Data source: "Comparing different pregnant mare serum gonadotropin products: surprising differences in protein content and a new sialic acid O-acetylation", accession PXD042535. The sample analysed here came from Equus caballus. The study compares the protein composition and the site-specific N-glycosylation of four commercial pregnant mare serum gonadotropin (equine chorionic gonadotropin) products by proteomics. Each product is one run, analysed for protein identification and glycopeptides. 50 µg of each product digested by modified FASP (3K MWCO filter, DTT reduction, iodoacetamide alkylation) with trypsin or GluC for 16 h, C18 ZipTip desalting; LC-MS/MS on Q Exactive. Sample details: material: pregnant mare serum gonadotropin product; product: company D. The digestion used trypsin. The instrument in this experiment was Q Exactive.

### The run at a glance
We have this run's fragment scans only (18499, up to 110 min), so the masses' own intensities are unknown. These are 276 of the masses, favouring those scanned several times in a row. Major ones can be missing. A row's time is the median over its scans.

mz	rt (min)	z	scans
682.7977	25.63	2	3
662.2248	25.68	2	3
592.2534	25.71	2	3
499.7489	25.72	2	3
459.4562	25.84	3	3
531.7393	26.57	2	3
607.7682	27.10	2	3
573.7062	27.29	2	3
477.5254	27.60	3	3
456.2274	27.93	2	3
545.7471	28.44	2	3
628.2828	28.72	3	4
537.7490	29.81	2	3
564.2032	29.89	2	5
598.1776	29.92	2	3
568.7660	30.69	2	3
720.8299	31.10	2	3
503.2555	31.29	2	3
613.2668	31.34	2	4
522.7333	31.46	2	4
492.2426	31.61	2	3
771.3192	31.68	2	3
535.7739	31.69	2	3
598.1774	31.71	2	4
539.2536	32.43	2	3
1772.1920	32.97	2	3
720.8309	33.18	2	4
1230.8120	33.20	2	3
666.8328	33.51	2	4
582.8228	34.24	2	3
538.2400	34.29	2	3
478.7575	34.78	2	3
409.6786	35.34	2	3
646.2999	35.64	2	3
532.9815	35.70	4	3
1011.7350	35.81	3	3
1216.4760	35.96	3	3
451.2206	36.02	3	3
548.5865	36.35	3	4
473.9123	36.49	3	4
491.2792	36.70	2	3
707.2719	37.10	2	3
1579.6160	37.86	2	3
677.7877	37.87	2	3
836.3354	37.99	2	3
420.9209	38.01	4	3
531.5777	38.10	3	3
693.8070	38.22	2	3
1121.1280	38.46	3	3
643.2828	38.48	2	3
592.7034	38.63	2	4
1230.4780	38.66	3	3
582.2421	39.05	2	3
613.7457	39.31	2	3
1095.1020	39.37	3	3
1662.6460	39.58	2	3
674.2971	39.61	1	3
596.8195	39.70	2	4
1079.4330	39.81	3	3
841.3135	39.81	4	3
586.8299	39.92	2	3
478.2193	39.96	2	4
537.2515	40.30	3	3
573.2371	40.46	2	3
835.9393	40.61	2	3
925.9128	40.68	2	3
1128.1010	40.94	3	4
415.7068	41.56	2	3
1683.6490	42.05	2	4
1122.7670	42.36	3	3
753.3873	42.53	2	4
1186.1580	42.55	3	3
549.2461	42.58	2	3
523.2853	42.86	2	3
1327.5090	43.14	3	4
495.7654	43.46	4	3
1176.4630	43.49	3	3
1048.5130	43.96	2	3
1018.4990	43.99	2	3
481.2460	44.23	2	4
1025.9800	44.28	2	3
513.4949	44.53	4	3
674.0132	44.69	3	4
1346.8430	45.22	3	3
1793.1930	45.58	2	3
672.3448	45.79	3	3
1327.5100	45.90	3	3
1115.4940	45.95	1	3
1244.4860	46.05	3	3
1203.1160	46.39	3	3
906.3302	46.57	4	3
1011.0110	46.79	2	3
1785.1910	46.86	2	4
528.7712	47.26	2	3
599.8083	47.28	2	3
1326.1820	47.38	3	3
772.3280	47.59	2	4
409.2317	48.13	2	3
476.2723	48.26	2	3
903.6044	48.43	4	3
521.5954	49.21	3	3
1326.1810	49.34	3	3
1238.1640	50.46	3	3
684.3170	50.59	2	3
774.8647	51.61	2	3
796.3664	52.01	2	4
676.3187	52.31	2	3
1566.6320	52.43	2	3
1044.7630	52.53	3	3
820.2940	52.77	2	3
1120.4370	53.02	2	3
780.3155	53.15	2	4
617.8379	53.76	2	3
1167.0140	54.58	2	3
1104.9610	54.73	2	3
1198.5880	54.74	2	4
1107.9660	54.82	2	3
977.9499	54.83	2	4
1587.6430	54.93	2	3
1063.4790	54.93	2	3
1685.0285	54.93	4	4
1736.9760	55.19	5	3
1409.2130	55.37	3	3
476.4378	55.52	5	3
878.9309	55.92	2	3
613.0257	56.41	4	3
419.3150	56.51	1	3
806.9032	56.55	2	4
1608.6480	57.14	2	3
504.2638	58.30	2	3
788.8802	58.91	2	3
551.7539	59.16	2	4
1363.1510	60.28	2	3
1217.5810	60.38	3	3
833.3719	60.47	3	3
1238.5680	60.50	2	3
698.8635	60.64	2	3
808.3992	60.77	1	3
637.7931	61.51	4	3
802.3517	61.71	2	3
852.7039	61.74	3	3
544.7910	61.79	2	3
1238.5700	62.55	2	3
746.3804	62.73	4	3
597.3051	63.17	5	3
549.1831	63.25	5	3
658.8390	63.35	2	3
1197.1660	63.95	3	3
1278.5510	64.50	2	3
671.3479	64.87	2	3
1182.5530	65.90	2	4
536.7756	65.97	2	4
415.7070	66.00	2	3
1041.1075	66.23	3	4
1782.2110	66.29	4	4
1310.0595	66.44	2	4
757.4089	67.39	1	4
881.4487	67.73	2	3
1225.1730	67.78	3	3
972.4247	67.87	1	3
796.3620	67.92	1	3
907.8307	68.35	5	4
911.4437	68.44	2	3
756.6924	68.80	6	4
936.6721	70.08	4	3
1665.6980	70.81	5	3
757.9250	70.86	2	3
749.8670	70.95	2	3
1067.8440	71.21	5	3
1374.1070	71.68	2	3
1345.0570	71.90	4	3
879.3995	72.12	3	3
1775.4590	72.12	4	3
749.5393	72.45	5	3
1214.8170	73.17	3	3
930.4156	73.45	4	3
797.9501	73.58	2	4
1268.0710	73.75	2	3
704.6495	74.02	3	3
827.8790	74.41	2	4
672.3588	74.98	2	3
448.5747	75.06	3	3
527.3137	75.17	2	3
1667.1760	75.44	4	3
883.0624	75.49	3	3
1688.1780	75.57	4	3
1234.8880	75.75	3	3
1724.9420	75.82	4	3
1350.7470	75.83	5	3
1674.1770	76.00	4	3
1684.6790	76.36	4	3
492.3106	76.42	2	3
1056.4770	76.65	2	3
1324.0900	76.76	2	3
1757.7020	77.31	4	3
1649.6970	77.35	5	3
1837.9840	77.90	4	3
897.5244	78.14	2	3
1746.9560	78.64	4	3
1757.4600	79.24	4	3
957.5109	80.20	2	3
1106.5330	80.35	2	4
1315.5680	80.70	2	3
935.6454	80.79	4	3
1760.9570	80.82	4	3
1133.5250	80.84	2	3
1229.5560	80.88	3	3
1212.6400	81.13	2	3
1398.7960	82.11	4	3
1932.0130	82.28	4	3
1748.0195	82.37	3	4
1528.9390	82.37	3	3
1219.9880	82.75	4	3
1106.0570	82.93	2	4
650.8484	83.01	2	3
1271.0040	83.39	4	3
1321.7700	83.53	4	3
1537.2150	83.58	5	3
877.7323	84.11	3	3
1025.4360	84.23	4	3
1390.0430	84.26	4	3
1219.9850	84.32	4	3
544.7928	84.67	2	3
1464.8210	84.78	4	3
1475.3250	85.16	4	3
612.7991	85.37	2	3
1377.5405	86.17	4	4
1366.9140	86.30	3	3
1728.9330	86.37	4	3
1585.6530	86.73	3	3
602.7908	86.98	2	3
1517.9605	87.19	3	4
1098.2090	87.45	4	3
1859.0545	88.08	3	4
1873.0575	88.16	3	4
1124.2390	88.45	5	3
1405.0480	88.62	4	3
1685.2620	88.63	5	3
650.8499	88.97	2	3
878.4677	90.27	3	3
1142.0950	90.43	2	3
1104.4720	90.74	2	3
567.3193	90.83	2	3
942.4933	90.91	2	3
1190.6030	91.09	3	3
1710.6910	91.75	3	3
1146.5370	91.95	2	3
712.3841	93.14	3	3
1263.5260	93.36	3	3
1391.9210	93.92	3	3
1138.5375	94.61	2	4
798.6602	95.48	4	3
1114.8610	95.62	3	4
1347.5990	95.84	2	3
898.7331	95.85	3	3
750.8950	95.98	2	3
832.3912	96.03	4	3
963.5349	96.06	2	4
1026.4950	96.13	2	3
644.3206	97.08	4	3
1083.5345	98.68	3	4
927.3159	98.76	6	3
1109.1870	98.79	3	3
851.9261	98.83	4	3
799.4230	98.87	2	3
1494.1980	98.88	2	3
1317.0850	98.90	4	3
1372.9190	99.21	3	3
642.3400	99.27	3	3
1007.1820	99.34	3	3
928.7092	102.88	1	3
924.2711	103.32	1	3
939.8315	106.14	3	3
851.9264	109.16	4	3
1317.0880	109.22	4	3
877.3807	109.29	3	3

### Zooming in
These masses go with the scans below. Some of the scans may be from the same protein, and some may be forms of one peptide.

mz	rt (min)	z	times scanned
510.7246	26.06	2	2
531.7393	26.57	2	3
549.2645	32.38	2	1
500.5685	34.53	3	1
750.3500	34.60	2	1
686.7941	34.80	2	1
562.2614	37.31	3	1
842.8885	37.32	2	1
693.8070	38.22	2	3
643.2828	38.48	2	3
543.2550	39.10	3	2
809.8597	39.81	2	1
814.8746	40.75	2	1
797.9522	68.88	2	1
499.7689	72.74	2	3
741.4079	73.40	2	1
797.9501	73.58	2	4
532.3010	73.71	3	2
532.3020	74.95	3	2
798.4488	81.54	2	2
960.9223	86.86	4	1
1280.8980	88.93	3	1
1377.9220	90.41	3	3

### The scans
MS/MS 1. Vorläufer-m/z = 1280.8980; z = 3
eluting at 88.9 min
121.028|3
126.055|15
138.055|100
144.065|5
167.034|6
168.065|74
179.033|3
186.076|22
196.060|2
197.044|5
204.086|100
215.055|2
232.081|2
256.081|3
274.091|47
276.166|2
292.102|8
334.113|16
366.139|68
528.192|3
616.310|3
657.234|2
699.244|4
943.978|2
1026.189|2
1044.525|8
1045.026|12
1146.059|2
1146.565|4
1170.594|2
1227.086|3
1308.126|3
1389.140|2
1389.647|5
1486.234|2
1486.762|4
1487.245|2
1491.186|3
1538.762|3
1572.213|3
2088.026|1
Labelled peaks:
* 138.055 = oxonium HexNAc fragment
* 204.086 = oxonium HexNAc
* 168.065 = oxonium HexNAc-2H2O
* 366.139 = oxonium HexHexNAc
* 274.091 = oxonium NeuAc-H2O
* 186.076 = oxonium HexNAc-H2O
* 1045.026 = Y1 2+ M+1
* 1044.525 = Y1 2+
* 292.102 = oxonium NeuAc
* 1389.647 = Y5 2+ M+1
* 144.065 = oxonium HexNAc fragment
* 1146.565 = Y2 2+ M+1
* 528.192 = oxonium Hex2HexNAc
* 1308.126 = Y4 2+
* 616.310 = b_5
* 1227.086 = Y3 2+
* 276.166 = y_2
* 657.234 = oxonium HexHexNAcNeuAc
* 1389.140 = Y5 2+
* 1146.059 = Y2 2+
* 1170.594 = b_10
* 2088.026 = Y1
Putative peptide: KVC[Carbamidomethyl]LDC[Carbamidomethyl]PLLAPLN[Glycan:HexNAc5Hex4NeuAc1]DTR at M+1 0.90

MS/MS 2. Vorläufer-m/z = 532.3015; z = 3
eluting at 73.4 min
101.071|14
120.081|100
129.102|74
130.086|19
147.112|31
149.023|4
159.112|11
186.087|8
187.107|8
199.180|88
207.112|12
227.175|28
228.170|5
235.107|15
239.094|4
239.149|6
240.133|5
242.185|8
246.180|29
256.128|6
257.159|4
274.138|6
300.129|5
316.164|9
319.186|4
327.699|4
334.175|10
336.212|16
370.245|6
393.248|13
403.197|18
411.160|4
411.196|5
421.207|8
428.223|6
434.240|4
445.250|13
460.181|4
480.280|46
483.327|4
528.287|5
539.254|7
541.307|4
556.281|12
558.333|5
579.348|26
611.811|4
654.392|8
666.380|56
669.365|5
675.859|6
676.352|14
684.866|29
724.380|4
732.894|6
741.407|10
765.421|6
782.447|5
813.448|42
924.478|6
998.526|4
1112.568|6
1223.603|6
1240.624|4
Labelled peaks:
* 120.081 = immonium F
* 199.180 = a_2
* 129.102 = y_1-H2O
* 666.380 = y_6
* 480.280 = y_4
* 813.448 = y_7
* 147.112 = y_1
* 684.866 = y_12 2+
* 246.180 = y_2
* 227.175 = b_2
* 579.348 = y_5
* 130.086 = y_1-NH3
* 235.107 = internal FS
* 101.071 = immonium Q
* 676.352 = y_12-NH3 2+
* 393.248 = y_3
* 207.112 = internal FS-CO
* 159.112 = internal SV-CO
* 334.175 = internal FSV
* 741.407 = y_13 2+
* 316.164 = internal FSV-H2O
* 186.087 = internal GQ
* 242.185 = internal LK
* 187.107 = internal SV
* 654.392 = b_6
* 421.207 = internal FSVS
* 370.245 = internal LKQ
* 924.478 = y_8-NH3
* 256.128 = internal SVS-H2O
* 675.859 = y_12-H2O 2+
* 428.223 = internal KQNG
* 732.894 = y_13-NH3 2+
* 765.421 = b_7-NH3
* 1223.603 = y_11-NH3
* 274.138 = internal SVS
* 1112.568 = y_10
* 228.170 = y_2-H2O
* 782.447 = b_7
* 300.129 = internal QNG
* 319.186 = b_6-NH3 2+
* 998.526 = y_9
* 1240.624 = y_11
* 257.159 = internal KQ
* 327.699 = b_6 2+
* 483.327 = b_4
* 611.811 = y_11-H2O 2+
Putative peptide: LLKQNGQFSVSFVK 0.99

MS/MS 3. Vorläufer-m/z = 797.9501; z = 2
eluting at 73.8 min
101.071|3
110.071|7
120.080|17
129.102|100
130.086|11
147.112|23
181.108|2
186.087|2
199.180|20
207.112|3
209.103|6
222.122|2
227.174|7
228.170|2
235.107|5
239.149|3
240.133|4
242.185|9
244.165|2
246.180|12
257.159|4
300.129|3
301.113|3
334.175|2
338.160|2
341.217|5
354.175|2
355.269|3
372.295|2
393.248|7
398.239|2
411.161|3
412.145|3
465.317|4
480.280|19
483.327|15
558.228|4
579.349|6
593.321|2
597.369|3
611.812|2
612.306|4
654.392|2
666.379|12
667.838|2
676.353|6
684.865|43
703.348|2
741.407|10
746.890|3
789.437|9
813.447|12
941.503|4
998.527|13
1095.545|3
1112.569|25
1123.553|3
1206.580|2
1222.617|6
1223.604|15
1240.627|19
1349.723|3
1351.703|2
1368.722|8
Same neutral mass as scan 2, at another charge and at about the same time. The peaks in common include that scan's y_5, y_6, y_7, y_9, y_10, y_11, y_12 2+ and y_13 2+.
Labelled peaks:
* 129.102 = y_1-H2O
* 684.865 = y_12 2+
* 1112.569 = y_10
* 147.112 = y_1
* 199.180 = a_2
* 480.280 = y_4
* 1240.627 = y_11
* 120.080 = immonium F
* 483.327 = b_4
* 1223.604 = y_11-NH3
* 998.527 = y_9
* 246.180 = y_2
* 666.379 = y_6
* 813.447 = y_7
* 130.086 = y_1-NH3
* 741.407 = y_13 2+
* 242.185 = internal LK
* 789.437 = precursor-NH3 2+
* 1368.722 = y_12
* 227.174 = b_2
* 393.248 = y_3
* 1222.617 = y_11-H2O
* 676.353 = y_12-NH3 2+
* 579.349 = y_5
* 235.107 = internal FS
* 612.306 = y_11-NH3 2+
* 257.159 = internal KQ
* 465.317 = b_4-H2O
* 941.503 = y_8
* 355.269 = b_3
* 597.369 = b_5
* 101.071 = immonium Q
* 300.129 = internal QNG
* 207.112 = internal FS-CO
* 1095.545 = y_10-NH3
* 1349.723 = b_12
* 1351.703 = y_12-NH3
* 611.812 = y_11-H2O 2+
* 186.087 = internal GQ
* 228.170 = y_2-H2O
* 654.392 = b_6
* 334.175 = internal FSV
Putative peptide: LLKQNGQFSVSFVK 0.99

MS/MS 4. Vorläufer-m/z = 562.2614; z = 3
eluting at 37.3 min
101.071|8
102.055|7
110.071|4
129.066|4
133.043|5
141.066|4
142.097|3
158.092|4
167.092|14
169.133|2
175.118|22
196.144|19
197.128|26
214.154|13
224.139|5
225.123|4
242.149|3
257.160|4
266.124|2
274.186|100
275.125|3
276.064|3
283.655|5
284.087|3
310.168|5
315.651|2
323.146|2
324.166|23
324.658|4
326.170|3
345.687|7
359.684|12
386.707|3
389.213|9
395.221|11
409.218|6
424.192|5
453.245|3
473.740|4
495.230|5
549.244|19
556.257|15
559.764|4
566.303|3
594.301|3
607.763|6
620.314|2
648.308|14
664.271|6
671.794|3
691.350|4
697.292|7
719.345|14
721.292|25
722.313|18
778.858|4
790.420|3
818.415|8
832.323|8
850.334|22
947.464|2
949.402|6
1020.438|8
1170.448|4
Labelled peaks:
* 274.186 = y_2
* 721.292 = y_6
* 324.166 = b_5-H2O 2+
* 175.118 = y_1
* 850.334 = y_7
* 549.244 = y_4
* 722.313 = y_12 2+
* 556.257 = precursor-H2O 3+
* 719.345 = b_6-NH3
* 648.308 = b_5-NH3
* 214.154 = a_2
* 359.684 = b_6-H2O 2+
* 389.213 = y_3
* 1020.438 = y_9
* 101.071 = a_1
* 818.415 = b_7-NH3
* 832.323 = y_7-H2O
* 102.055 = immonium E
* 697.292 = b_12-H2O 2+
* 949.402 = y_8
* 409.218 = b_7-H2O 2+
* 607.763 = y_10 2+
* 664.271 = y_5
* 224.139 = b_2-H2O
* 133.043 = immonium C(cam)
* 424.192 = internal TQH[Carbamidomethyl]
* 495.230 = internal TQH[Carbamidomethyl]A
* 559.764 = b_10-H2O 2+
* 473.740 = b_8-H2O 2+
* 225.123 = b_2-NH3
* 324.658 = b_5-NH3 2+
* 158.092 = y_1-NH3
* 110.071 = immonium H
* 257.160 = y_2-NH3
* 778.858 = y_13 2+
* 275.125 = y_4 2+
* 276.064 = internal DC[Carbamidomethyl]
* 242.149 = b_2
* 453.245 = b_4-H2O
* 326.170 = b_3-NH3
* 671.794 = y_11 2+
* 323.146 = internal QH[Carbamidomethyl]
* 266.124 = y_4-H2O 2+
* 947.464 = b_8-NH3
Putative peptide: QLTQH[Carbamidomethyl]AVEGDC[Carbamidomethyl]DVR 0.90

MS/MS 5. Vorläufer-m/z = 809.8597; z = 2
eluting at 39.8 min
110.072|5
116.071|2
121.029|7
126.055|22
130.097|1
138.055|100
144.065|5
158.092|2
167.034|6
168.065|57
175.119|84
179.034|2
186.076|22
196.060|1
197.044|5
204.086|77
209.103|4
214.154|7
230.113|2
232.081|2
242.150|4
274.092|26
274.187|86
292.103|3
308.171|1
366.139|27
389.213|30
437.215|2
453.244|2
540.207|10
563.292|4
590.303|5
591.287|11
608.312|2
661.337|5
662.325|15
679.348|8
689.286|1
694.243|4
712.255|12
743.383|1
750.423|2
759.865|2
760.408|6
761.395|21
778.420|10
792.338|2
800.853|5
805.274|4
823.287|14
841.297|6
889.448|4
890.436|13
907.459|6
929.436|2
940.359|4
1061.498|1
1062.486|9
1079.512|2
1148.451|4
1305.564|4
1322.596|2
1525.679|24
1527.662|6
Compared with scan 4, the neutral mass is about 66.06 Da lighter. Shared peaks include that scan's b_2, y_1, y_2 and y_3. Moved by the same mass, divided by the ion's charge: scan 4's y_12 2+ to 689.286.
Labelled peaks:
* 274.187 = y_2
* 175.119 = y_1
* 389.213 = y_3
* 761.395 = b_7-NH3
* 662.325 = b_6-NH3
* 823.287 = y_7-H2O
* 890.436 = b_8-NH3
* 712.255 = y_6
* 591.287 = b_5-NH3
* 540.207 = y_4
* 778.420 = b_7
* 1062.486 = b_10-NH3
* 679.348 = b_6
* 214.154 = a_2
* 907.459 = b_8
* 841.297 = y_7
* 760.408 = b_7-H2O
* 800.853 = precursor-H2O 2+
* 661.337 = b_6-H2O
* 110.072 = immonium H
* 590.303 = b_5-H2O
* 242.150 = b_2
* 694.243 = y_6-H2O
* 940.359 = y_8
* 209.103 = internal HA
* 1148.451 = y_10
* 889.448 = b_8-H2O
* 437.215 = internal HAVE
* 1079.512 = b_10
* 158.092 = y_1-NH3
* 230.113 = internal TQ
* 453.244 = b_4-H2O
* 608.312 = b_5
* 750.423 = a_7
* 308.171 = internal HAV
* 1061.498 = b_10-H2O
* 689.286 = y_12 2+
Putative peptide: QLTQHAVEGDC[Trioxidation]DVR 0.90

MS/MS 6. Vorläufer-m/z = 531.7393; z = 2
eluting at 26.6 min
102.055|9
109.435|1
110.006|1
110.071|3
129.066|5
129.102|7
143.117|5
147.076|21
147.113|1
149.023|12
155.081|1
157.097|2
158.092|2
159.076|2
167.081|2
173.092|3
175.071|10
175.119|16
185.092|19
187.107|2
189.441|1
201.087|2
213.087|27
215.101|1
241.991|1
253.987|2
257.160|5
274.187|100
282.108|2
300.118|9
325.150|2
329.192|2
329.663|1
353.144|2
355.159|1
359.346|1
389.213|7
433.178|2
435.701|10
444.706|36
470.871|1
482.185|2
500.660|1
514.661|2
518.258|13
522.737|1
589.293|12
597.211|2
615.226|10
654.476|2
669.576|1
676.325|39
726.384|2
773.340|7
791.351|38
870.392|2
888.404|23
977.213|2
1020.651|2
Labelled peaks:
* 274.187 = y_2
* 676.325 = y_6
* 791.351 = y_7
* 444.706 = y_8 2+
* 213.087 = internal PD
* 888.404 = y_8
* 147.076 = a_2
* 185.092 = internal SP
* 175.119 = y_1
* 518.258 = y_4
* 589.293 = y_5
* 435.701 = y_8-H2O 2+
* 175.071 = b_2
* 615.226 = internal PDSAED
* 300.118 = internal SPD
* 102.055 = immonium E
* 773.340 = y_7-H2O
* 389.213 = y_3
* 257.160 = y_2-NH3
* 173.092 = internal AE-CO
* 282.108 = internal SPD-H2O
* 201.087 = internal AE
* 158.092 = y_1-NH3
* 167.081 = internal SP-H2O
* 157.097 = internal SP-CO
* 159.076 = internal SA
* 870.392 = y_8-H2O
* 187.107 = internal DV-CO
* 329.663 = y_6-H2O 2+
* 522.737 = precursor-H2O 2+
* 215.101 = internal DV
Putative peptide: SSPDSAEDVR 0.99

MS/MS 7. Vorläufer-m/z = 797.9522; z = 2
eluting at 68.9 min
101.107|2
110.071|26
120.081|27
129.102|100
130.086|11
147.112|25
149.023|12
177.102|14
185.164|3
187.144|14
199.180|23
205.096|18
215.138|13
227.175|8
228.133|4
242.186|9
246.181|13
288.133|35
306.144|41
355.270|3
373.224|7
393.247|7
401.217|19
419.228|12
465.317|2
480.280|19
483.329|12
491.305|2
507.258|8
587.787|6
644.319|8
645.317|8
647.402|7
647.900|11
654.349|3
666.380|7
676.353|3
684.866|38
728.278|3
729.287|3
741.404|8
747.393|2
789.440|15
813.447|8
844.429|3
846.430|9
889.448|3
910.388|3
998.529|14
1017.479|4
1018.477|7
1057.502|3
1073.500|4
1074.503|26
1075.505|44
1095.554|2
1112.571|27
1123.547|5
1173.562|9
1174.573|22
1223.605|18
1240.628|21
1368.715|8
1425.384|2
The same precursor as scan 3, but 5 min earlier. Recurring here: that scan's y_6, y_7, y_9, y_10, y_11, y_12, y_12 2+ and y_13 2+.
Labelled peaks:
* 129.102 = y_1-H2O
* 684.866 = y_12 2+
* 120.081 = immonium F
* 1112.571 = y_10
* 147.112 = y_1
* 199.180 = a_2
* 1240.628 = y_11
* 480.280 = y_4
* 1223.605 = y_11-NH3
* 789.440 = precursor-NH3 2+
* 998.529 = y_9
* 246.181 = y_2
* 483.329 = b_4
* 130.086 = y_1-NH3
* 813.447 = y_7
* 227.175 = b_2
* 741.404 = y_13 2+
* 1368.715 = y_12
* 666.380 = y_6
* 393.247 = y_3
* 355.270 = b_3
* 676.353 = y_12-NH3 2+
* 1095.554 = y_10-NH3
* 465.317 = b_4-H2O
* 101.107 = immonium K
Putative peptide: LLKQNGQFSVSFVK 0.99

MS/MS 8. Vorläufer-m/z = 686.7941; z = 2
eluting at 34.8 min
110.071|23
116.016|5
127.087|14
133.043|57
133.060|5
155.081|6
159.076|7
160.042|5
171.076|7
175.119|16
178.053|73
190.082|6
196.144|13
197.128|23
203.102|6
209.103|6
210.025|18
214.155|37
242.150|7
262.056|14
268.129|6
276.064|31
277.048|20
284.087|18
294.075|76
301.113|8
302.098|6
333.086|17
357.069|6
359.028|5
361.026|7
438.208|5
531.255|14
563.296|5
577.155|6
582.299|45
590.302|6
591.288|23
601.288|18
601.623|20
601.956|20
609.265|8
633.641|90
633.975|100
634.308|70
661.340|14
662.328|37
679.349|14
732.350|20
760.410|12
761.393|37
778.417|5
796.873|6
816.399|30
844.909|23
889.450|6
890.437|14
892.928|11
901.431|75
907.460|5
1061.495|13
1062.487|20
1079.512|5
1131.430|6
Relative to scan 5, the neutral mass is about 246.13 Da lighter. Shared peaks include that scan's b_2, b_6, b_7, b_8 and b_10. Moved by the same mass: scan 5's y_4 to 294.075 (y_2 here).
Labelled peaks:
* 294.075 = y_2
* 133.043 = immonium C(cam)
* 761.393 = b_7-NH3
* 662.328 = b_6-NH3
* 214.155 = a_2
* 276.064 = y_2-H2O
* 110.071 = immonium H
* 591.288 = b_5-NH3
* 1062.487 = b_10-NH3
* 284.087 = internal EGD-H2O
* 333.086 = internal GDC[Carbamidomethyl]
* 661.340 = b_6-H2O
* 679.349 = b_6
* 890.437 = b_8-NH3
* 531.255 = b_10-H2O 2+
* 1061.495 = b_10-H2O
* 760.410 = b_7-H2O
* 242.150 = b_2
* 590.302 = b_5-H2O
* 577.155 = y_5-H2O
* 1131.430 = y_10
* 302.098 = internal EGD
* 889.450 = b_8-H2O
* 778.417 = b_7
* 438.208 = internal TQHA
* 907.460 = b_8
* 1079.512 = b_10
Putative peptide: QLTQHAVEGDC[Carbamidomethyl]D 0.90

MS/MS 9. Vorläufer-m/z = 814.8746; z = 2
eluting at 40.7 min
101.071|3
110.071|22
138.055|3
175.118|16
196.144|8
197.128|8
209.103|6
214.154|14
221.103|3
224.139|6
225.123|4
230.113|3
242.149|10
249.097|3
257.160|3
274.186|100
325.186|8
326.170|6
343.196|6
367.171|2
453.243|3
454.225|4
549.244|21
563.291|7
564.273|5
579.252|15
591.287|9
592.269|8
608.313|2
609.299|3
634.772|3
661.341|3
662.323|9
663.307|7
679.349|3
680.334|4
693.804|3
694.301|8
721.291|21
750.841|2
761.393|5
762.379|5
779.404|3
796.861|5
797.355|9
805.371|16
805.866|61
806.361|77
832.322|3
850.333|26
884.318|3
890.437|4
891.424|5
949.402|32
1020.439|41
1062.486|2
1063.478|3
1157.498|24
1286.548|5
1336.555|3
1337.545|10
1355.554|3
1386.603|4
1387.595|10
Against scan 4, this peptide measures about 56.03 Da lighter. The peaks in common include that scan's b_2, y_1, y_2, y_4, y_6, y_7, y_8 and y_9. Shifted by that mass, divided by the ion's charge: that scan's y_12 2+ to 694.301, y_13 2+ to 750.841.
Labelled peaks:
* 274.186 = y_2
* 806.361 = precursor-NH3 2+
* 805.866 = precursor-H2O 2+
* 1020.439 = y_9
* 949.402 = y_8
* 850.333 = y_7
* 1157.498 = y_10
* 110.071 = immonium H
* 549.244 = y_4
* 721.291 = y_6
* 175.118 = y_1
* 579.252 = y_10 2+
* 214.154 = a_2
* 242.149 = b_2
* 1387.595 = y_12
* 1337.545 = b_12-H2O
* 662.323 = b_6-H2O
* 591.287 = b_5-H2O
* 592.269 = b_5-NH3
* 694.301 = y_12 2+
* 325.186 = b_3-H2O
* 663.307 = b_6-NH3
* 224.139 = b_2-H2O
* 209.103 = internal HA
* 343.196 = b_3
* 326.170 = b_3-NH3
* 761.393 = b_7-H2O
* 762.379 = b_7-NH3
* 1286.548 = y_11
* 891.424 = b_8-NH3
* 680.334 = b_6
* 454.225 = b_4-H2O
* 225.123 = b_2-NH3
* 890.437 = b_8-H2O
* 1355.554 = b_12
* 101.071 = a_1
* 832.322 = y_7-H2O
* 257.160 = y_2-NH3
* 634.772 = y_11-H2O 2+
* 779.404 = b_7
* 609.299 = b_5
* 750.841 = y_13 2+
* 1062.486 = b_10-H2O
Putative peptide: QLTQ[Deamidated]HAVEGDC[Carbamidomethyl]DVR 0.99

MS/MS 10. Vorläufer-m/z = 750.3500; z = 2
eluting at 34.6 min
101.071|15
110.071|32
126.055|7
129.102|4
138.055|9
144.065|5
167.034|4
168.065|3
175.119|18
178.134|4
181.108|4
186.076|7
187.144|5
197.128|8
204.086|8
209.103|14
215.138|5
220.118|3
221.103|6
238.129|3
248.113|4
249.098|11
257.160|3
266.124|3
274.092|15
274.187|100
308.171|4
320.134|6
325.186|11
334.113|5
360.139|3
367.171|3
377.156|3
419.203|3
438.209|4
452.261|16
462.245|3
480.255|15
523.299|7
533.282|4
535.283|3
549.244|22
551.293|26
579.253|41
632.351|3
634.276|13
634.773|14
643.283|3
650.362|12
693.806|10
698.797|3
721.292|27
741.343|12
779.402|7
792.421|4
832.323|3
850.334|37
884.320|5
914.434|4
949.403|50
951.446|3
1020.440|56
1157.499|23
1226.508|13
Against scan 4, the neutral mass is about 185.08 Da lighter. Recurring here: that scan's y_1, y_2, y_4, y_6, y_7, y_8 and y_9. Shifted by that mass, divided by the ion's charge: that scan's y_11 2+ to 579.253 (y_10 2+ here).
Labelled peaks:
* 274.187 = y_2
* 1020.440 = y_9
* 949.403 = y_8
* 579.253 = y_10 2+
* 850.334 = y_7
* 110.071 = immonium H
* 721.292 = y_6
* 551.293 = b_5
* 1157.499 = y_10
* 549.244 = y_4
* 175.119 = y_1
* 452.261 = a_4
* 101.071 = immonium Q
* 480.255 = b_4
* 634.773 = y_11-NH3 2+
* 209.103 = internal HA
* 634.276 = y_11-H2O 2+
* 1226.508 = b_11
* 650.362 = b_6
* 741.343 = precursor-H2O 2+
* 325.186 = b_3-H2O
* 693.806 = y_12 2+
* 197.128 = b_2-H2O
* 523.299 = a_5
* 779.402 = b_7
* 187.144 = a_2
* 215.138 = b_2
* 181.108 = internal HA-CO
* 533.282 = b_5-H2O
* 438.209 = internal TQHA
* 308.171 = internal HAV
* 257.160 = y_2-NH3
* 632.351 = b_6-H2O
* 462.245 = b_4-H2O
* 951.446 = b_9
* 367.171 = internal TQH
* 643.283 = y_11 2+
* 238.129 = internal QH-CO
* 266.124 = internal QH
* 832.323 = y_7-H2O
Putative peptide: LTQHAVEGDC[Carbamidomethyl]DVR 0.99

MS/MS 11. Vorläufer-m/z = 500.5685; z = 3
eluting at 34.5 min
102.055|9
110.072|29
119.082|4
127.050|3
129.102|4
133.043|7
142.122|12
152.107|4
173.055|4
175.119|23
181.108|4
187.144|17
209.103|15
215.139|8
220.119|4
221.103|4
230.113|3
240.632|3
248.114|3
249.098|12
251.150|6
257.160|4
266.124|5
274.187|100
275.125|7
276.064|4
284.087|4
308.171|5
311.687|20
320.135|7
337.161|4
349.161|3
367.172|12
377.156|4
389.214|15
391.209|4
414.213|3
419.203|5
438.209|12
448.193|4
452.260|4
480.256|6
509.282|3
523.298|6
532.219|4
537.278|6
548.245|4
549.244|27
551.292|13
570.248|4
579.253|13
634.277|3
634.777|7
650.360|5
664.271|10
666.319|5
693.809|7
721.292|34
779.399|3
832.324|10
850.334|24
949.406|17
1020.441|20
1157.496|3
Same neutral mass as scan 10, at another charge and at about the same time. The peaks in common include that scan's y_4, y_6, y_7, y_8, y_9, y_10, y_10 2+ and y_12 2+.
Labelled peaks:
* 274.187 = y_2
* 721.292 = y_6
* 110.072 = immonium H
* 549.244 = y_4
* 850.334 = y_7
* 175.119 = y_1
* 1020.441 = y_9
* 949.406 = y_8
* 187.144 = a_2
* 389.214 = y_3
* 209.103 = internal HA
* 579.253 = y_10 2+
* 551.292 = b_5
* 438.209 = internal TQHA
* 367.172 = internal TQH
* 664.271 = y_5
* 832.324 = y_7-H2O
* 102.055 = immonium E
* 215.139 = b_2
* 133.043 = immonium C(cam)
* 693.809 = y_12 2+
* 275.125 = y_4 2+
* 480.256 = b_4
* 523.298 = a_5
* 308.171 = internal HAV
* 266.124 = y_4-H2O 2+
* 650.360 = b_6
* 532.219 = y_4-NH3
* 257.160 = y_2-NH3
* 181.108 = internal HA-CO
* 570.248 = y_10-H2O 2+
* 452.260 = a_4
* 337.161 = internal QHA
* 276.064 = internal DC[Carbamidomethyl]
* 173.055 = internal GD
* 230.113 = internal TQ
* 779.399 = b_7
* 1157.496 = y_10
* 349.161 = internal TQH-H2O
* 634.277 = y_11-H2O 2+
* 240.632 = b_4 2+
Putative peptide: LTQHAVEGDC[Carbamidomethyl]DVR 0.99

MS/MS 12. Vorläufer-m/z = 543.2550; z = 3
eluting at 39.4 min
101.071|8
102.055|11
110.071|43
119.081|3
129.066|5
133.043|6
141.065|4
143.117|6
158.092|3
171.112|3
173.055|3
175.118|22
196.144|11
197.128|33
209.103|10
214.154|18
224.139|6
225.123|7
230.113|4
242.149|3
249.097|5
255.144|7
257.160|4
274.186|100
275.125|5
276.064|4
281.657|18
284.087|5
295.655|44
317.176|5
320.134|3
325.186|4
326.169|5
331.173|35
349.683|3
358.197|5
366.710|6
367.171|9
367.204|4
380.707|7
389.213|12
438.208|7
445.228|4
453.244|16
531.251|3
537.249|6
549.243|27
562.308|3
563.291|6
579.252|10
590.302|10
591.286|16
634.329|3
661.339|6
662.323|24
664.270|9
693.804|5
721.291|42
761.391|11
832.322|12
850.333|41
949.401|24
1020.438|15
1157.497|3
Against scan 4, the neutral mass is about 57.02 Da lighter. Recurring here: that scan's y_3, y_4, y_4 2+, y_5, y_6, y_7, y_8 and y_9. Shifted by that mass, divided by the ion's charge: that scan's y_10 2+ to 579.252, y_12 2+ to 693.804.
Labelled peaks:
* 274.186 = y_2
* 295.655 = b_5-H2O 2+
* 110.071 = immonium H
* 721.291 = y_6
* 850.333 = y_7
* 331.173 = b_6-H2O 2+
* 549.243 = y_4
* 662.323 = b_6-NH3
* 949.401 = y_8
* 175.118 = y_1
* 214.154 = a_2
* 591.286 = b_5-NH3
* 453.244 = b_4-H2O
* 1020.438 = y_9
* 832.322 = y_7-H2O
* 389.213 = y_3
* 102.055 = immonium E
* 761.391 = b_7-NH3
* 590.302 = b_5-H2O
* 209.103 = internal HA
* 579.252 = y_10 2+
* 664.270 = y_5
* 367.171 = internal TQH
* 101.071 = a_1
* 380.707 = b_7-H2O 2+
* 438.208 = internal TQHA
* 225.123 = b_2-NH3
* 661.339 = b_6-H2O
* 133.043 = immonium C(cam)
* 537.249 = precursor-H2O 3+
* 224.139 = b_2-H2O
* 143.117 = internal AV-CO
* 275.125 = y_4 2+
* 693.804 = y_12 2+
* 326.169 = b_3-NH3
* 445.228 = b_8-H2O 2+
* 276.064 = internal DC[Carbamidomethyl]
* 325.186 = b_3-H2O
* 257.160 = y_2-NH3
* 230.113 = internal TQ
* 242.149 = b_2
* 531.251 = b_10-H2O 2+
* 1157.497 = y_10
* 173.055 = internal GD
* 158.092 = y_1-NH3
* 171.112 = internal AV
Putative peptide: QLTQHAVEGDC[Carbamidomethyl]DVR 0.99

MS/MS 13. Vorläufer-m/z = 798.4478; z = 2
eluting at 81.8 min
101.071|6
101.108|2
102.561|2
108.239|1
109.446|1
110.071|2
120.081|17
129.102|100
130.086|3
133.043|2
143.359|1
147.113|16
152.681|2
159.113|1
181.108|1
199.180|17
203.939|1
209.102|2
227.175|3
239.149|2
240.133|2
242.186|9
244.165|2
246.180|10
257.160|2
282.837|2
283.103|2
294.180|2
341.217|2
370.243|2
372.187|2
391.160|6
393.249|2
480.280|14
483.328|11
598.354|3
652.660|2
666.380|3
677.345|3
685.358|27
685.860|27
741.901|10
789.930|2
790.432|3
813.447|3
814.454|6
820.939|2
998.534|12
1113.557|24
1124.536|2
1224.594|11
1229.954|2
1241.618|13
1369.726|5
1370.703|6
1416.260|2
Relative to scan 7, this peptide measures about 0.99 Da heavier. Shared peaks include scan 7's b_4, y_1, y_2, y_3, y_4, y_6, y_7 and y_9. Shifted by that mass, divided by the ion's charge: scan 7's y_10 to 1113.557, y_11 to 1241.618, y_12 2+ to 685.358, y_13 2+ to 741.901.
Labelled peaks:
* 129.102 = y_1-H2O
* 685.860 = y_12 2+ M+1
* 685.358 = y_12 2+
* 1113.557 = y_10
* 120.081 = immonium F
* 199.180 = a_2
* 147.113 = y_1
* 480.280 = y_4
* 1241.618 = y_11
* 998.534 = y_9
* 483.328 = b_4
* 1224.594 = y_11-NH3
* 741.901 = y_13 2+
* 246.180 = y_2
* 242.186 = internal LK
* 101.071 = immonium Q
* 813.447 = y_7
* 666.380 = y_6
* 130.086 = y_1-NH3
* 227.175 = b_2
* 598.354 = b_5
* 790.432 = precursor-NH3 2+ M+1
* 393.249 = y_3
* 789.930 = precursor-NH3 2+
* 370.243 = internal LKQ
* 257.160 = internal KQ
* 372.187 = internal KQN[Deamidated]
* 101.108 = immonium K
Putative peptide: LLKQN[Deamidated]GQFSVSFVK 0.90

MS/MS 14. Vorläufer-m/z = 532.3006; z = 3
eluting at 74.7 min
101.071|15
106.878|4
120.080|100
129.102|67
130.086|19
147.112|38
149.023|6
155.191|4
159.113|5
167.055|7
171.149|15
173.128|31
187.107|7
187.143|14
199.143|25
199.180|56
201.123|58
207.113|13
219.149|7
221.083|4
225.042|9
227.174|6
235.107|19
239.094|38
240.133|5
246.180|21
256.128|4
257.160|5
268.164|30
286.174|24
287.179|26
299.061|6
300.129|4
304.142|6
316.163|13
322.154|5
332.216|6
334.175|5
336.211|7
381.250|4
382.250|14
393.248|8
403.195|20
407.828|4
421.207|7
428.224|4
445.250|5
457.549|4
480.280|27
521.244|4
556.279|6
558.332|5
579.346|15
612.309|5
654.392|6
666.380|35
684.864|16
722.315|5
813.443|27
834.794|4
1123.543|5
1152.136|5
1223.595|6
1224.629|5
Same precursor as scan 2. The peaks in common include that scan's y_1, y_2, y_3, y_4, y_5, y_6, y_7 and y_12 2+.
Labelled peaks:
* 120.080 = immonium F
* 129.102 = y_1-H2O
* 199.180 = a_2
* 147.112 = y_1
* 666.380 = y_6
* 813.443 = y_7
* 480.280 = y_4
* 246.180 = y_2
* 130.086 = y_1-NH3
* 684.864 = y_12 2+
* 101.071 = immonium Q
* 579.346 = y_5
* 316.163 = internal FSV-H2O
* 393.248 = y_3
* 421.207 = internal FSVS
* 227.174 = b_2
* 654.392 = b_6
* 1223.595 = y_11-NH3
* 612.309 = y_11-NH3 2+
* 334.175 = internal FSV
* 300.129 = internal QNG
* 428.224 = internal KQNG
Putative peptide: LLKQNGQFSVSFVK 0.90

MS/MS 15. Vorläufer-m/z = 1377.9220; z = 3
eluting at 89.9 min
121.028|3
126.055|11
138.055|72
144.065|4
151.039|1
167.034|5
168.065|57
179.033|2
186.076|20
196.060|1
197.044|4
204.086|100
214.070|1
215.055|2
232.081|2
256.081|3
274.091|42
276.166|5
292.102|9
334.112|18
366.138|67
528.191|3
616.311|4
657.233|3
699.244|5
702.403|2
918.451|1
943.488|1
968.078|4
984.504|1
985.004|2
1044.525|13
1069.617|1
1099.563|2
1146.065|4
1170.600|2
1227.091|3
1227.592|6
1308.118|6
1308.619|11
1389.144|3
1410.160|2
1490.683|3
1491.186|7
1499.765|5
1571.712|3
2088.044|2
Labelled peaks:
* 204.086 = oxonium HexNAc
* 138.055 = oxonium HexNAc fragment
* 366.138 = oxonium HexHexNAc
* 168.065 = oxonium HexNAc-2H2O
* 274.091 = oxonium NeuAc-H2O
* 186.076 = oxonium HexNAc-H2O
* 1044.525 = Y1 2+
* 1308.619 = Y4 2+ M+1
* 292.102 = oxonium NeuAc
* 1227.592 = Y3 2+ M+1
* 1308.118 = Y4 2+
* 276.166 = y_2
* 1146.065 = Y2 2+
* 144.065 = oxonium HexNAc fragment
* 616.311 = b_5
* 1227.091 = Y3 2+
* 657.233 = oxonium HexHexNAcNeuAc
* 1389.144 = Y5 2+
* 528.191 = oxonium Hex2HexNAc
* 1170.600 = b_10
* 2088.044 = Y1
* 1099.563 = b_9
Putative peptide: KVC[Carbamidomethyl]LDC[Carbamidomethyl]PLLAPLN[Glycan:HexNAc5Hex4NeuAc2]DTR at M+1 0.90

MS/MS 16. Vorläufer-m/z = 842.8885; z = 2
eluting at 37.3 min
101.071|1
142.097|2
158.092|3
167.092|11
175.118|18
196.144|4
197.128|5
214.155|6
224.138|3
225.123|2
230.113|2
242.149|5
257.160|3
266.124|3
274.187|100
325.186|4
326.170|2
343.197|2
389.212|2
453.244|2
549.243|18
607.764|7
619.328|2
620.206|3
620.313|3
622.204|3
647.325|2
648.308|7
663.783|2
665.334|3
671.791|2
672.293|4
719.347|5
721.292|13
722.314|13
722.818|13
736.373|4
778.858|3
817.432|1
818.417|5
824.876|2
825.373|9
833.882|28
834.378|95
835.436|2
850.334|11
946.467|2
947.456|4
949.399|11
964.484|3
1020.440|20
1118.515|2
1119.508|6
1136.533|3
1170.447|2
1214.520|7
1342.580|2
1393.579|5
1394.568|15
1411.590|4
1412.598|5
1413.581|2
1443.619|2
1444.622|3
The same neutral mass as scan 4, in a different charge state and at about the same time. Shared peaks include that scan's y_6, y_7, y_8, y_9, y_10 2+, y_11 2+, y_12 2+ and y_13 2+.
Labelled peaks:
* 274.187 = y_2
* 834.378 = precursor-NH3 2+
* 833.882 = precursor-H2O 2+
* 1020.440 = y_9
* 549.243 = y_4
* 175.118 = y_1
* 1394.568 = b_12-NH3
* 722.818 = y_12 2+ M+1
* 721.292 = y_6
* 722.314 = y_12 2+
* 949.399 = y_8
* 850.334 = y_7
* 1214.520 = y_10
* 607.764 = y_10 2+
* 648.308 = b_5-NH3
* 214.155 = a_2
* 1119.508 = b_10-NH3
* 818.417 = b_7-NH3
* 719.347 = b_6-NH3
* 1412.598 = b_12 M+1
* 242.149 = b_2
* 1393.579 = b_12-H2O
* 1411.590 = b_12
* 736.373 = b_6
* 325.186 = b_3-H2O
* 947.456 = b_8-NH3
* 158.092 = y_1-NH3
* 224.138 = b_2-H2O
* 665.334 = b_5
* 257.160 = y_2-NH3
* 1444.622 = y_12 M+1
* 1136.533 = b_10
* 266.124 = internal H[Carbamidomethyl]A
* 778.858 = y_13 2+
* 964.484 = b_8
* 343.197 = b_3
* 835.436 = b_7
* 453.244 = b_4-H2O
* 1342.580 = y_11
* 1118.515 = b_10-H2O
* 326.170 = b_3-NH3
* 225.123 = b_2-NH3
* 1443.619 = y_12
* 230.113 = internal TQ
* 671.791 = y_11 2+
* 389.212 = y_3
* 946.467 = b_8-H2O
* 647.325 = b_5-H2O
* 101.071 = a_1
* 817.432 = b_7-H2O
Putative peptide: QLTQH[Carbamidomethyl]AVEGDC[Carbamidomethyl]DVR 0.90

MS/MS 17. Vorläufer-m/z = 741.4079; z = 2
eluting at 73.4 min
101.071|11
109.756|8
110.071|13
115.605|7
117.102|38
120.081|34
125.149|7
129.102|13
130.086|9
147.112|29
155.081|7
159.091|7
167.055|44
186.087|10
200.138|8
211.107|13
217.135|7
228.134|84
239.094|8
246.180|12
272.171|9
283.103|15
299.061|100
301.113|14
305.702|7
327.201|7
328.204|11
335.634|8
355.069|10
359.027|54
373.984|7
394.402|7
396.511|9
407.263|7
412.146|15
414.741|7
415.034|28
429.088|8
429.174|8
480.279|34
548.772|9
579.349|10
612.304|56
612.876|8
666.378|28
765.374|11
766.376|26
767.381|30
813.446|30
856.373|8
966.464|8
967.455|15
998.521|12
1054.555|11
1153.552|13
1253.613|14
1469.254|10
Against scan 14, this peptide measures about 113.08 Da lighter. Recurring here: scan 14's y_1, y_2, y_4, y_5, y_6 and y_7.
Labelled peaks:
* 612.304 = y_11-NH3 2+
* 480.279 = y_4
* 120.081 = immonium F
* 813.446 = y_7
* 147.112 = y_1
* 666.378 = y_6
* 129.102 = y_1-H2O
* 998.521 = y_9
* 246.180 = y_2
* 101.071 = immonium Q
* 579.349 = y_5
* 130.086 = y_1-NH3
Putative peptide: LKQNGQFSVSFVK 0.99

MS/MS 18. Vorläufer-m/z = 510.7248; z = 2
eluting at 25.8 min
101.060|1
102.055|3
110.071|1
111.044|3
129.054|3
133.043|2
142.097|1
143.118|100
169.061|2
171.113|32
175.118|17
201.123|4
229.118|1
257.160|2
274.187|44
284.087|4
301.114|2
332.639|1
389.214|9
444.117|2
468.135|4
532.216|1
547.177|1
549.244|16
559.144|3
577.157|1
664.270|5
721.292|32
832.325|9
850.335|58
Against scan 11, the neutral mass is about 479.25 Da lighter. The peaks in common include that scan's y_1, y_2, y_3, y_4, y_5, y_6 and y_7. Moved by the same mass: scan 11's b_6 to 171.113 (b_2 here).
Labelled peaks:
* 143.118 = a_2
* 850.335 = y_7
* 274.187 = y_2
* 171.113 = b_2
* 721.292 = y_6
* 175.118 = y_1
* 549.244 = y_4
* 389.214 = y_3
* 832.325 = y_7-H2O
* 664.270 = y_5
* 201.123 = internal VE-CO
* 102.055 = immonium E
* 257.160 = y_2-NH3
* 133.043 = immonium C(cam)
* 332.639 = y_5 2+
* 229.118 = internal VE
* 532.216 = y_4-NH3
Putative peptide: AVEGDC[Carbamidomethyl]DVR 0.99

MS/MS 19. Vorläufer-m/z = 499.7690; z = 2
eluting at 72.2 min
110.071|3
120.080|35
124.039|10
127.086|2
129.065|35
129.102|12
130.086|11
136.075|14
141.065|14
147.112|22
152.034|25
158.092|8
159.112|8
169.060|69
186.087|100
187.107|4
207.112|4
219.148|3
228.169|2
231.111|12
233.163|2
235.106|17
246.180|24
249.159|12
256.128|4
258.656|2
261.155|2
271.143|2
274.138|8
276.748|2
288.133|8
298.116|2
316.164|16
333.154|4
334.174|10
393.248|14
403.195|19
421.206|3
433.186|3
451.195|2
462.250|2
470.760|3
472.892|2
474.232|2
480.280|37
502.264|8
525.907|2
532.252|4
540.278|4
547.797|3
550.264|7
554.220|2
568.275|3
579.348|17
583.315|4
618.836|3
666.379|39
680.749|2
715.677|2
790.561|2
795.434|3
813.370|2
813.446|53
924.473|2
Against scan 17, the neutral mass is about 483.28 Da lighter. Recurring here: that scan's y_1, y_2, y_4, y_5, y_6 and y_7.
Labelled peaks:
* 186.087 = b_2
* 169.060 = b_2-NH3
* 813.446 = y_7
* 666.379 = y_6
* 480.280 = y_4
* 120.080 = immonium F
* 246.180 = y_2
* 147.112 = y_1
* 235.106 = internal FS
* 579.348 = y_5
* 316.164 = internal FSV-H2O
* 393.248 = y_3
* 129.102 = y_1-H2O
* 130.086 = y_1-NH3
* 334.174 = internal FSV
* 158.092 = a_2
* 159.112 = internal SV-CO
* 274.138 = internal SVS
* 187.107 = internal SV
* 256.128 = internal SVS-H2O
* 333.154 = b_3
* 207.112 = internal FS-CO
* 795.434 = y_7-H2O
* 421.206 = internal FSVS
* 924.473 = y_8-NH3
* 228.169 = y_2-H2O
* 462.250 = y_8-H2O 2+
Putative peptide: GQFSVSFVK 0.99

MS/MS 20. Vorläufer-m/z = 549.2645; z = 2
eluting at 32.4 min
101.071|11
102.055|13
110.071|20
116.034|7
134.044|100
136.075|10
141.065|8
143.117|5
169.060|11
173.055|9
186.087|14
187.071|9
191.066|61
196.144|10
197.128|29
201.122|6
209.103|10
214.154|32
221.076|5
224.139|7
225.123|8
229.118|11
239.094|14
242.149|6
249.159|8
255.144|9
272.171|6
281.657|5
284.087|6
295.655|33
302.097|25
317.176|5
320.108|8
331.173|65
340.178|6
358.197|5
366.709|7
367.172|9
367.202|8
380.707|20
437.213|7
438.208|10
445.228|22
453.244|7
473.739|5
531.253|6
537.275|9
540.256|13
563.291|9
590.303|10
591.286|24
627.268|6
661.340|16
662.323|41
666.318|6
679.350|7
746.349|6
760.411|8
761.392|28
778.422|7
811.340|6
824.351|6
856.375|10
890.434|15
Against scan 8, this peptide measures about 275.06 Da lighter. Recurring here: that scan's b_2, b_6 and b_7. Shifted by that mass: that scan's y_10 to 856.375 (y_8 here).
Labelled peaks:
* 134.044 = y_1
* 331.173 = b_6-H2O 2+
* 191.066 = y_2
* 662.323 = b_6-NH3
* 295.655 = b_5-H2O 2+
* 214.154 = a_2
* 761.392 = b_7-NH3
* 302.097 = y_3-H2O
* 591.286 = b_5-NH3
* 445.228 = b_8-H2O 2+
* 110.071 = immonium H
* 380.707 = b_7-H2O 2+
* 661.340 = b_6-H2O
* 890.434 = b_8-NH3
* 102.055 = immonium E
* 540.256 = precursor-H2O 2+
* 169.060 = internal EG-H2O
* 101.071 = a_1
* 229.118 = internal VE
* 438.208 = internal TQHA
* 856.375 = y_8
* 590.303 = b_5-H2O
* 209.103 = internal HA
* 173.055 = y_2-H2O
* 187.071 = internal EG
* 367.172 = internal TQH
* 320.108 = y_3
* 760.411 = b_7-H2O
* 225.123 = b_2-NH3
* 453.244 = b_4-H2O
* 116.034 = y_1-H2O
* 437.213 = internal HAVE
* 224.139 = b_2-H2O
* 778.422 = b_7
* 679.350 = b_6
* 627.268 = y_6
* 340.178 = b_6 2+
* 242.149 = b_2
* 201.122 = internal VE-CO
* 473.739 = b_9-H2O 2+
Putative peptide: QLTQHAVEGD 0.99

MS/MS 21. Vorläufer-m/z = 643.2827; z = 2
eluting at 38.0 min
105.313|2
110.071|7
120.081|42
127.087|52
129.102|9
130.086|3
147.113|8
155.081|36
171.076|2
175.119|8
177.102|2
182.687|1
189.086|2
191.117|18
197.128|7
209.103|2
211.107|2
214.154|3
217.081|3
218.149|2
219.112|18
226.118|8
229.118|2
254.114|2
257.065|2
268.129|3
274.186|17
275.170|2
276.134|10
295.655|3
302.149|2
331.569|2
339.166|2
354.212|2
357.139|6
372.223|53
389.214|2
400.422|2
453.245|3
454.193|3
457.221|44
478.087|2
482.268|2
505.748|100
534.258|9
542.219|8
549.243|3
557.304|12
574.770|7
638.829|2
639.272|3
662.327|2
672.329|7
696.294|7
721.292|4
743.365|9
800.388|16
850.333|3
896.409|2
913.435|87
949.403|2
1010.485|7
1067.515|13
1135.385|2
Relative to scan 11, this peptide measures about 214.13 Da lighter. Recurring here: scan 11's y_1, y_2, y_3, y_4, y_6, y_7 and y_8.
Labelled peaks:
* 274.186 = y_2
* 175.119 = y_1
* 110.071 = immonium H
* 721.292 = y_6
* 850.333 = y_7
* 549.243 = y_4
* 949.403 = y_8
* 389.214 = y_3
Putative peptide: QHAVEGDC[Carbamidomethyl]DVR 0.65

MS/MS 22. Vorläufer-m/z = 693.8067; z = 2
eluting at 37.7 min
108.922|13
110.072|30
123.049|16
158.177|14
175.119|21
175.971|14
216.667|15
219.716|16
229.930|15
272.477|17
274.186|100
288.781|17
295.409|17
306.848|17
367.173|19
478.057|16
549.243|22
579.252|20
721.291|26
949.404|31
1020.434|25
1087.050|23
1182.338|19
Against scan 11, this peptide measures about 113.08 Da lighter. Shared peaks include that scan's y_1, y_2, y_4, y_6, y_8, y_9 and y_10 2+. Shifted by that mass: that scan's b_4 to 367.173 (b_3 here).
Labelled peaks:
* 274.186 = y_2
* 949.404 = y_8
* 110.072 = immonium H
* 721.291 = y_6
* 1020.434 = y_9
* 549.243 = y_4
* 175.119 = y_1
* 579.252 = y_10 2+
* 367.173 = b_3
Putative peptide: TQHAVEGDC[Carbamidomethyl]DVR 0.99

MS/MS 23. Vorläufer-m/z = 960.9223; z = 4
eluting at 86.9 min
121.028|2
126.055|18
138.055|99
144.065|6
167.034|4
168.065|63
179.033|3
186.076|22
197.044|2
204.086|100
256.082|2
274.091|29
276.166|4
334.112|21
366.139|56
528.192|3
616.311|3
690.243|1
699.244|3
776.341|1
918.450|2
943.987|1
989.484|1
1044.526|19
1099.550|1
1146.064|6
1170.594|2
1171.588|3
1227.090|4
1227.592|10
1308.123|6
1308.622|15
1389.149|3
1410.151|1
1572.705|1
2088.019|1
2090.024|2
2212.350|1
Labelled peaks:
* 204.086 = oxonium HexNAc
* 138.055 = oxonium HexNAc fragment
* 168.065 = oxonium HexNAc-2H2O
* 366.139 = oxonium HexHexNAc
* 186.076 = oxonium HexNAc-H2O
* 1044.526 = Y1 2+
* 1308.622 = Y4 2+ M+1
* 1227.592 = Y3 2+ M+1
* 1308.123 = Y4 2+
* 1146.064 = Y2 2+
* 144.065 = oxonium HexNAc fragment
* 1227.090 = Y3 2+
* 276.166 = y_2
* 1389.149 = Y5 2+
* 528.192 = oxonium Hex2HexNAc
* 616.311 = b_5
* 1171.588 = b_10 M+1
* 1170.594 = b_10
* 776.341 = b_6
Putative peptide: KVC[Carbamidomethyl]LDC[Carbamidomethyl]PLLAPLNDTR carrying about 1956 Da of N-glycan of unsettled composition 0.90

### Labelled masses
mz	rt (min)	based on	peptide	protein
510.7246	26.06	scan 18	AVEGDC[Carbamidomethyl]DVR	AHSG
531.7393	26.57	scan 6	SSPDSAEDVR	AHSG
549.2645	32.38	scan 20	QLTQHAVEGD	AHSG
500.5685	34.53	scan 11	LTQHAVEGDC[Carbamidomethyl]DVR	AHSG
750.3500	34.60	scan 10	LTQHAVEGDC[Carbamidomethyl]DVR	AHSG
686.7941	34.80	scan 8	QLTQHAVEGDC[Carbamidomethyl]D	AHSG
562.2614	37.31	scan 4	QLTQH[Carbamidomethyl]AVEGDC[Carbamidomethyl]DVR	AHSG
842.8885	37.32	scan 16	QLTQH[Carbamidomethyl]AVEGDC[Carbamidomethyl]DVR	AHSG
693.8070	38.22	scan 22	TQHAVEGDC[Carbamidomethyl]DVR	AHSG
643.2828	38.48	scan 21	QHAVEGDC[Carbamidomethyl]DVR (uncertain)	AHSG, if the peptide is right
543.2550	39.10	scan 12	QLTQHAVEGDC[Carbamidomethyl]DVR	AHSG
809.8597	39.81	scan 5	QLTQHAVEGDC[Trioxidation]DVR	AHSG
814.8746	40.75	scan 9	QLTQ[Deamidated]HAVEGDC[Carbamidomethyl]DVR	AHSG
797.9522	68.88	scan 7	LLKQNGQFSVSFVK	AHSG
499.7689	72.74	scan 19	GQFSVSFVK	AHSG
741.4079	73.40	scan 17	LKQNGQFSVSFVK	AHSG
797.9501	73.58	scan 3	LLKQNGQFSVSFVK	AHSG
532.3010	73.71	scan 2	LLKQNGQFSVSFVK	AHSG
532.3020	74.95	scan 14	LLKQNGQFSVSFVK	AHSG
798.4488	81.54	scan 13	LLKQN[Deamidated]GQFSVSFVK	AHSG
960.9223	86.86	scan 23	KVC[Carbamidomethyl]LDC[Carbamidomethyl]PLLAPLNDTR carrying about 1956 Da of N-glycan of unsettled composition	AHSG
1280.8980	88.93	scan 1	KVC[Carbamidomethyl]LDC[Carbamidomethyl]PLLAPLN[Glycan:HexNAc5Hex4NeuAc1]DTR at M+1	AHSG
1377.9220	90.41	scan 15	KVC[Carbamidomethyl]LDC[Carbamidomethyl]PLLAPLN[Glycan:HexNAc5Hex4NeuAc2]DTR at M+1	AHSG

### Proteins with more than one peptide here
- Scans 1, 2, 3, 4, 5, 6, 7, 8, 9, 10, 11, 12, 13, 14, 15, 16, 17, 18, 19, 20, 22 and 23: 11 peptides of Alpha-2-HS-glycoprotein (AHSG, A0A5F5Q0V8). These scans cover residues 103-130 and 133-158 of its 363 residues. Scan 21 may belong here too.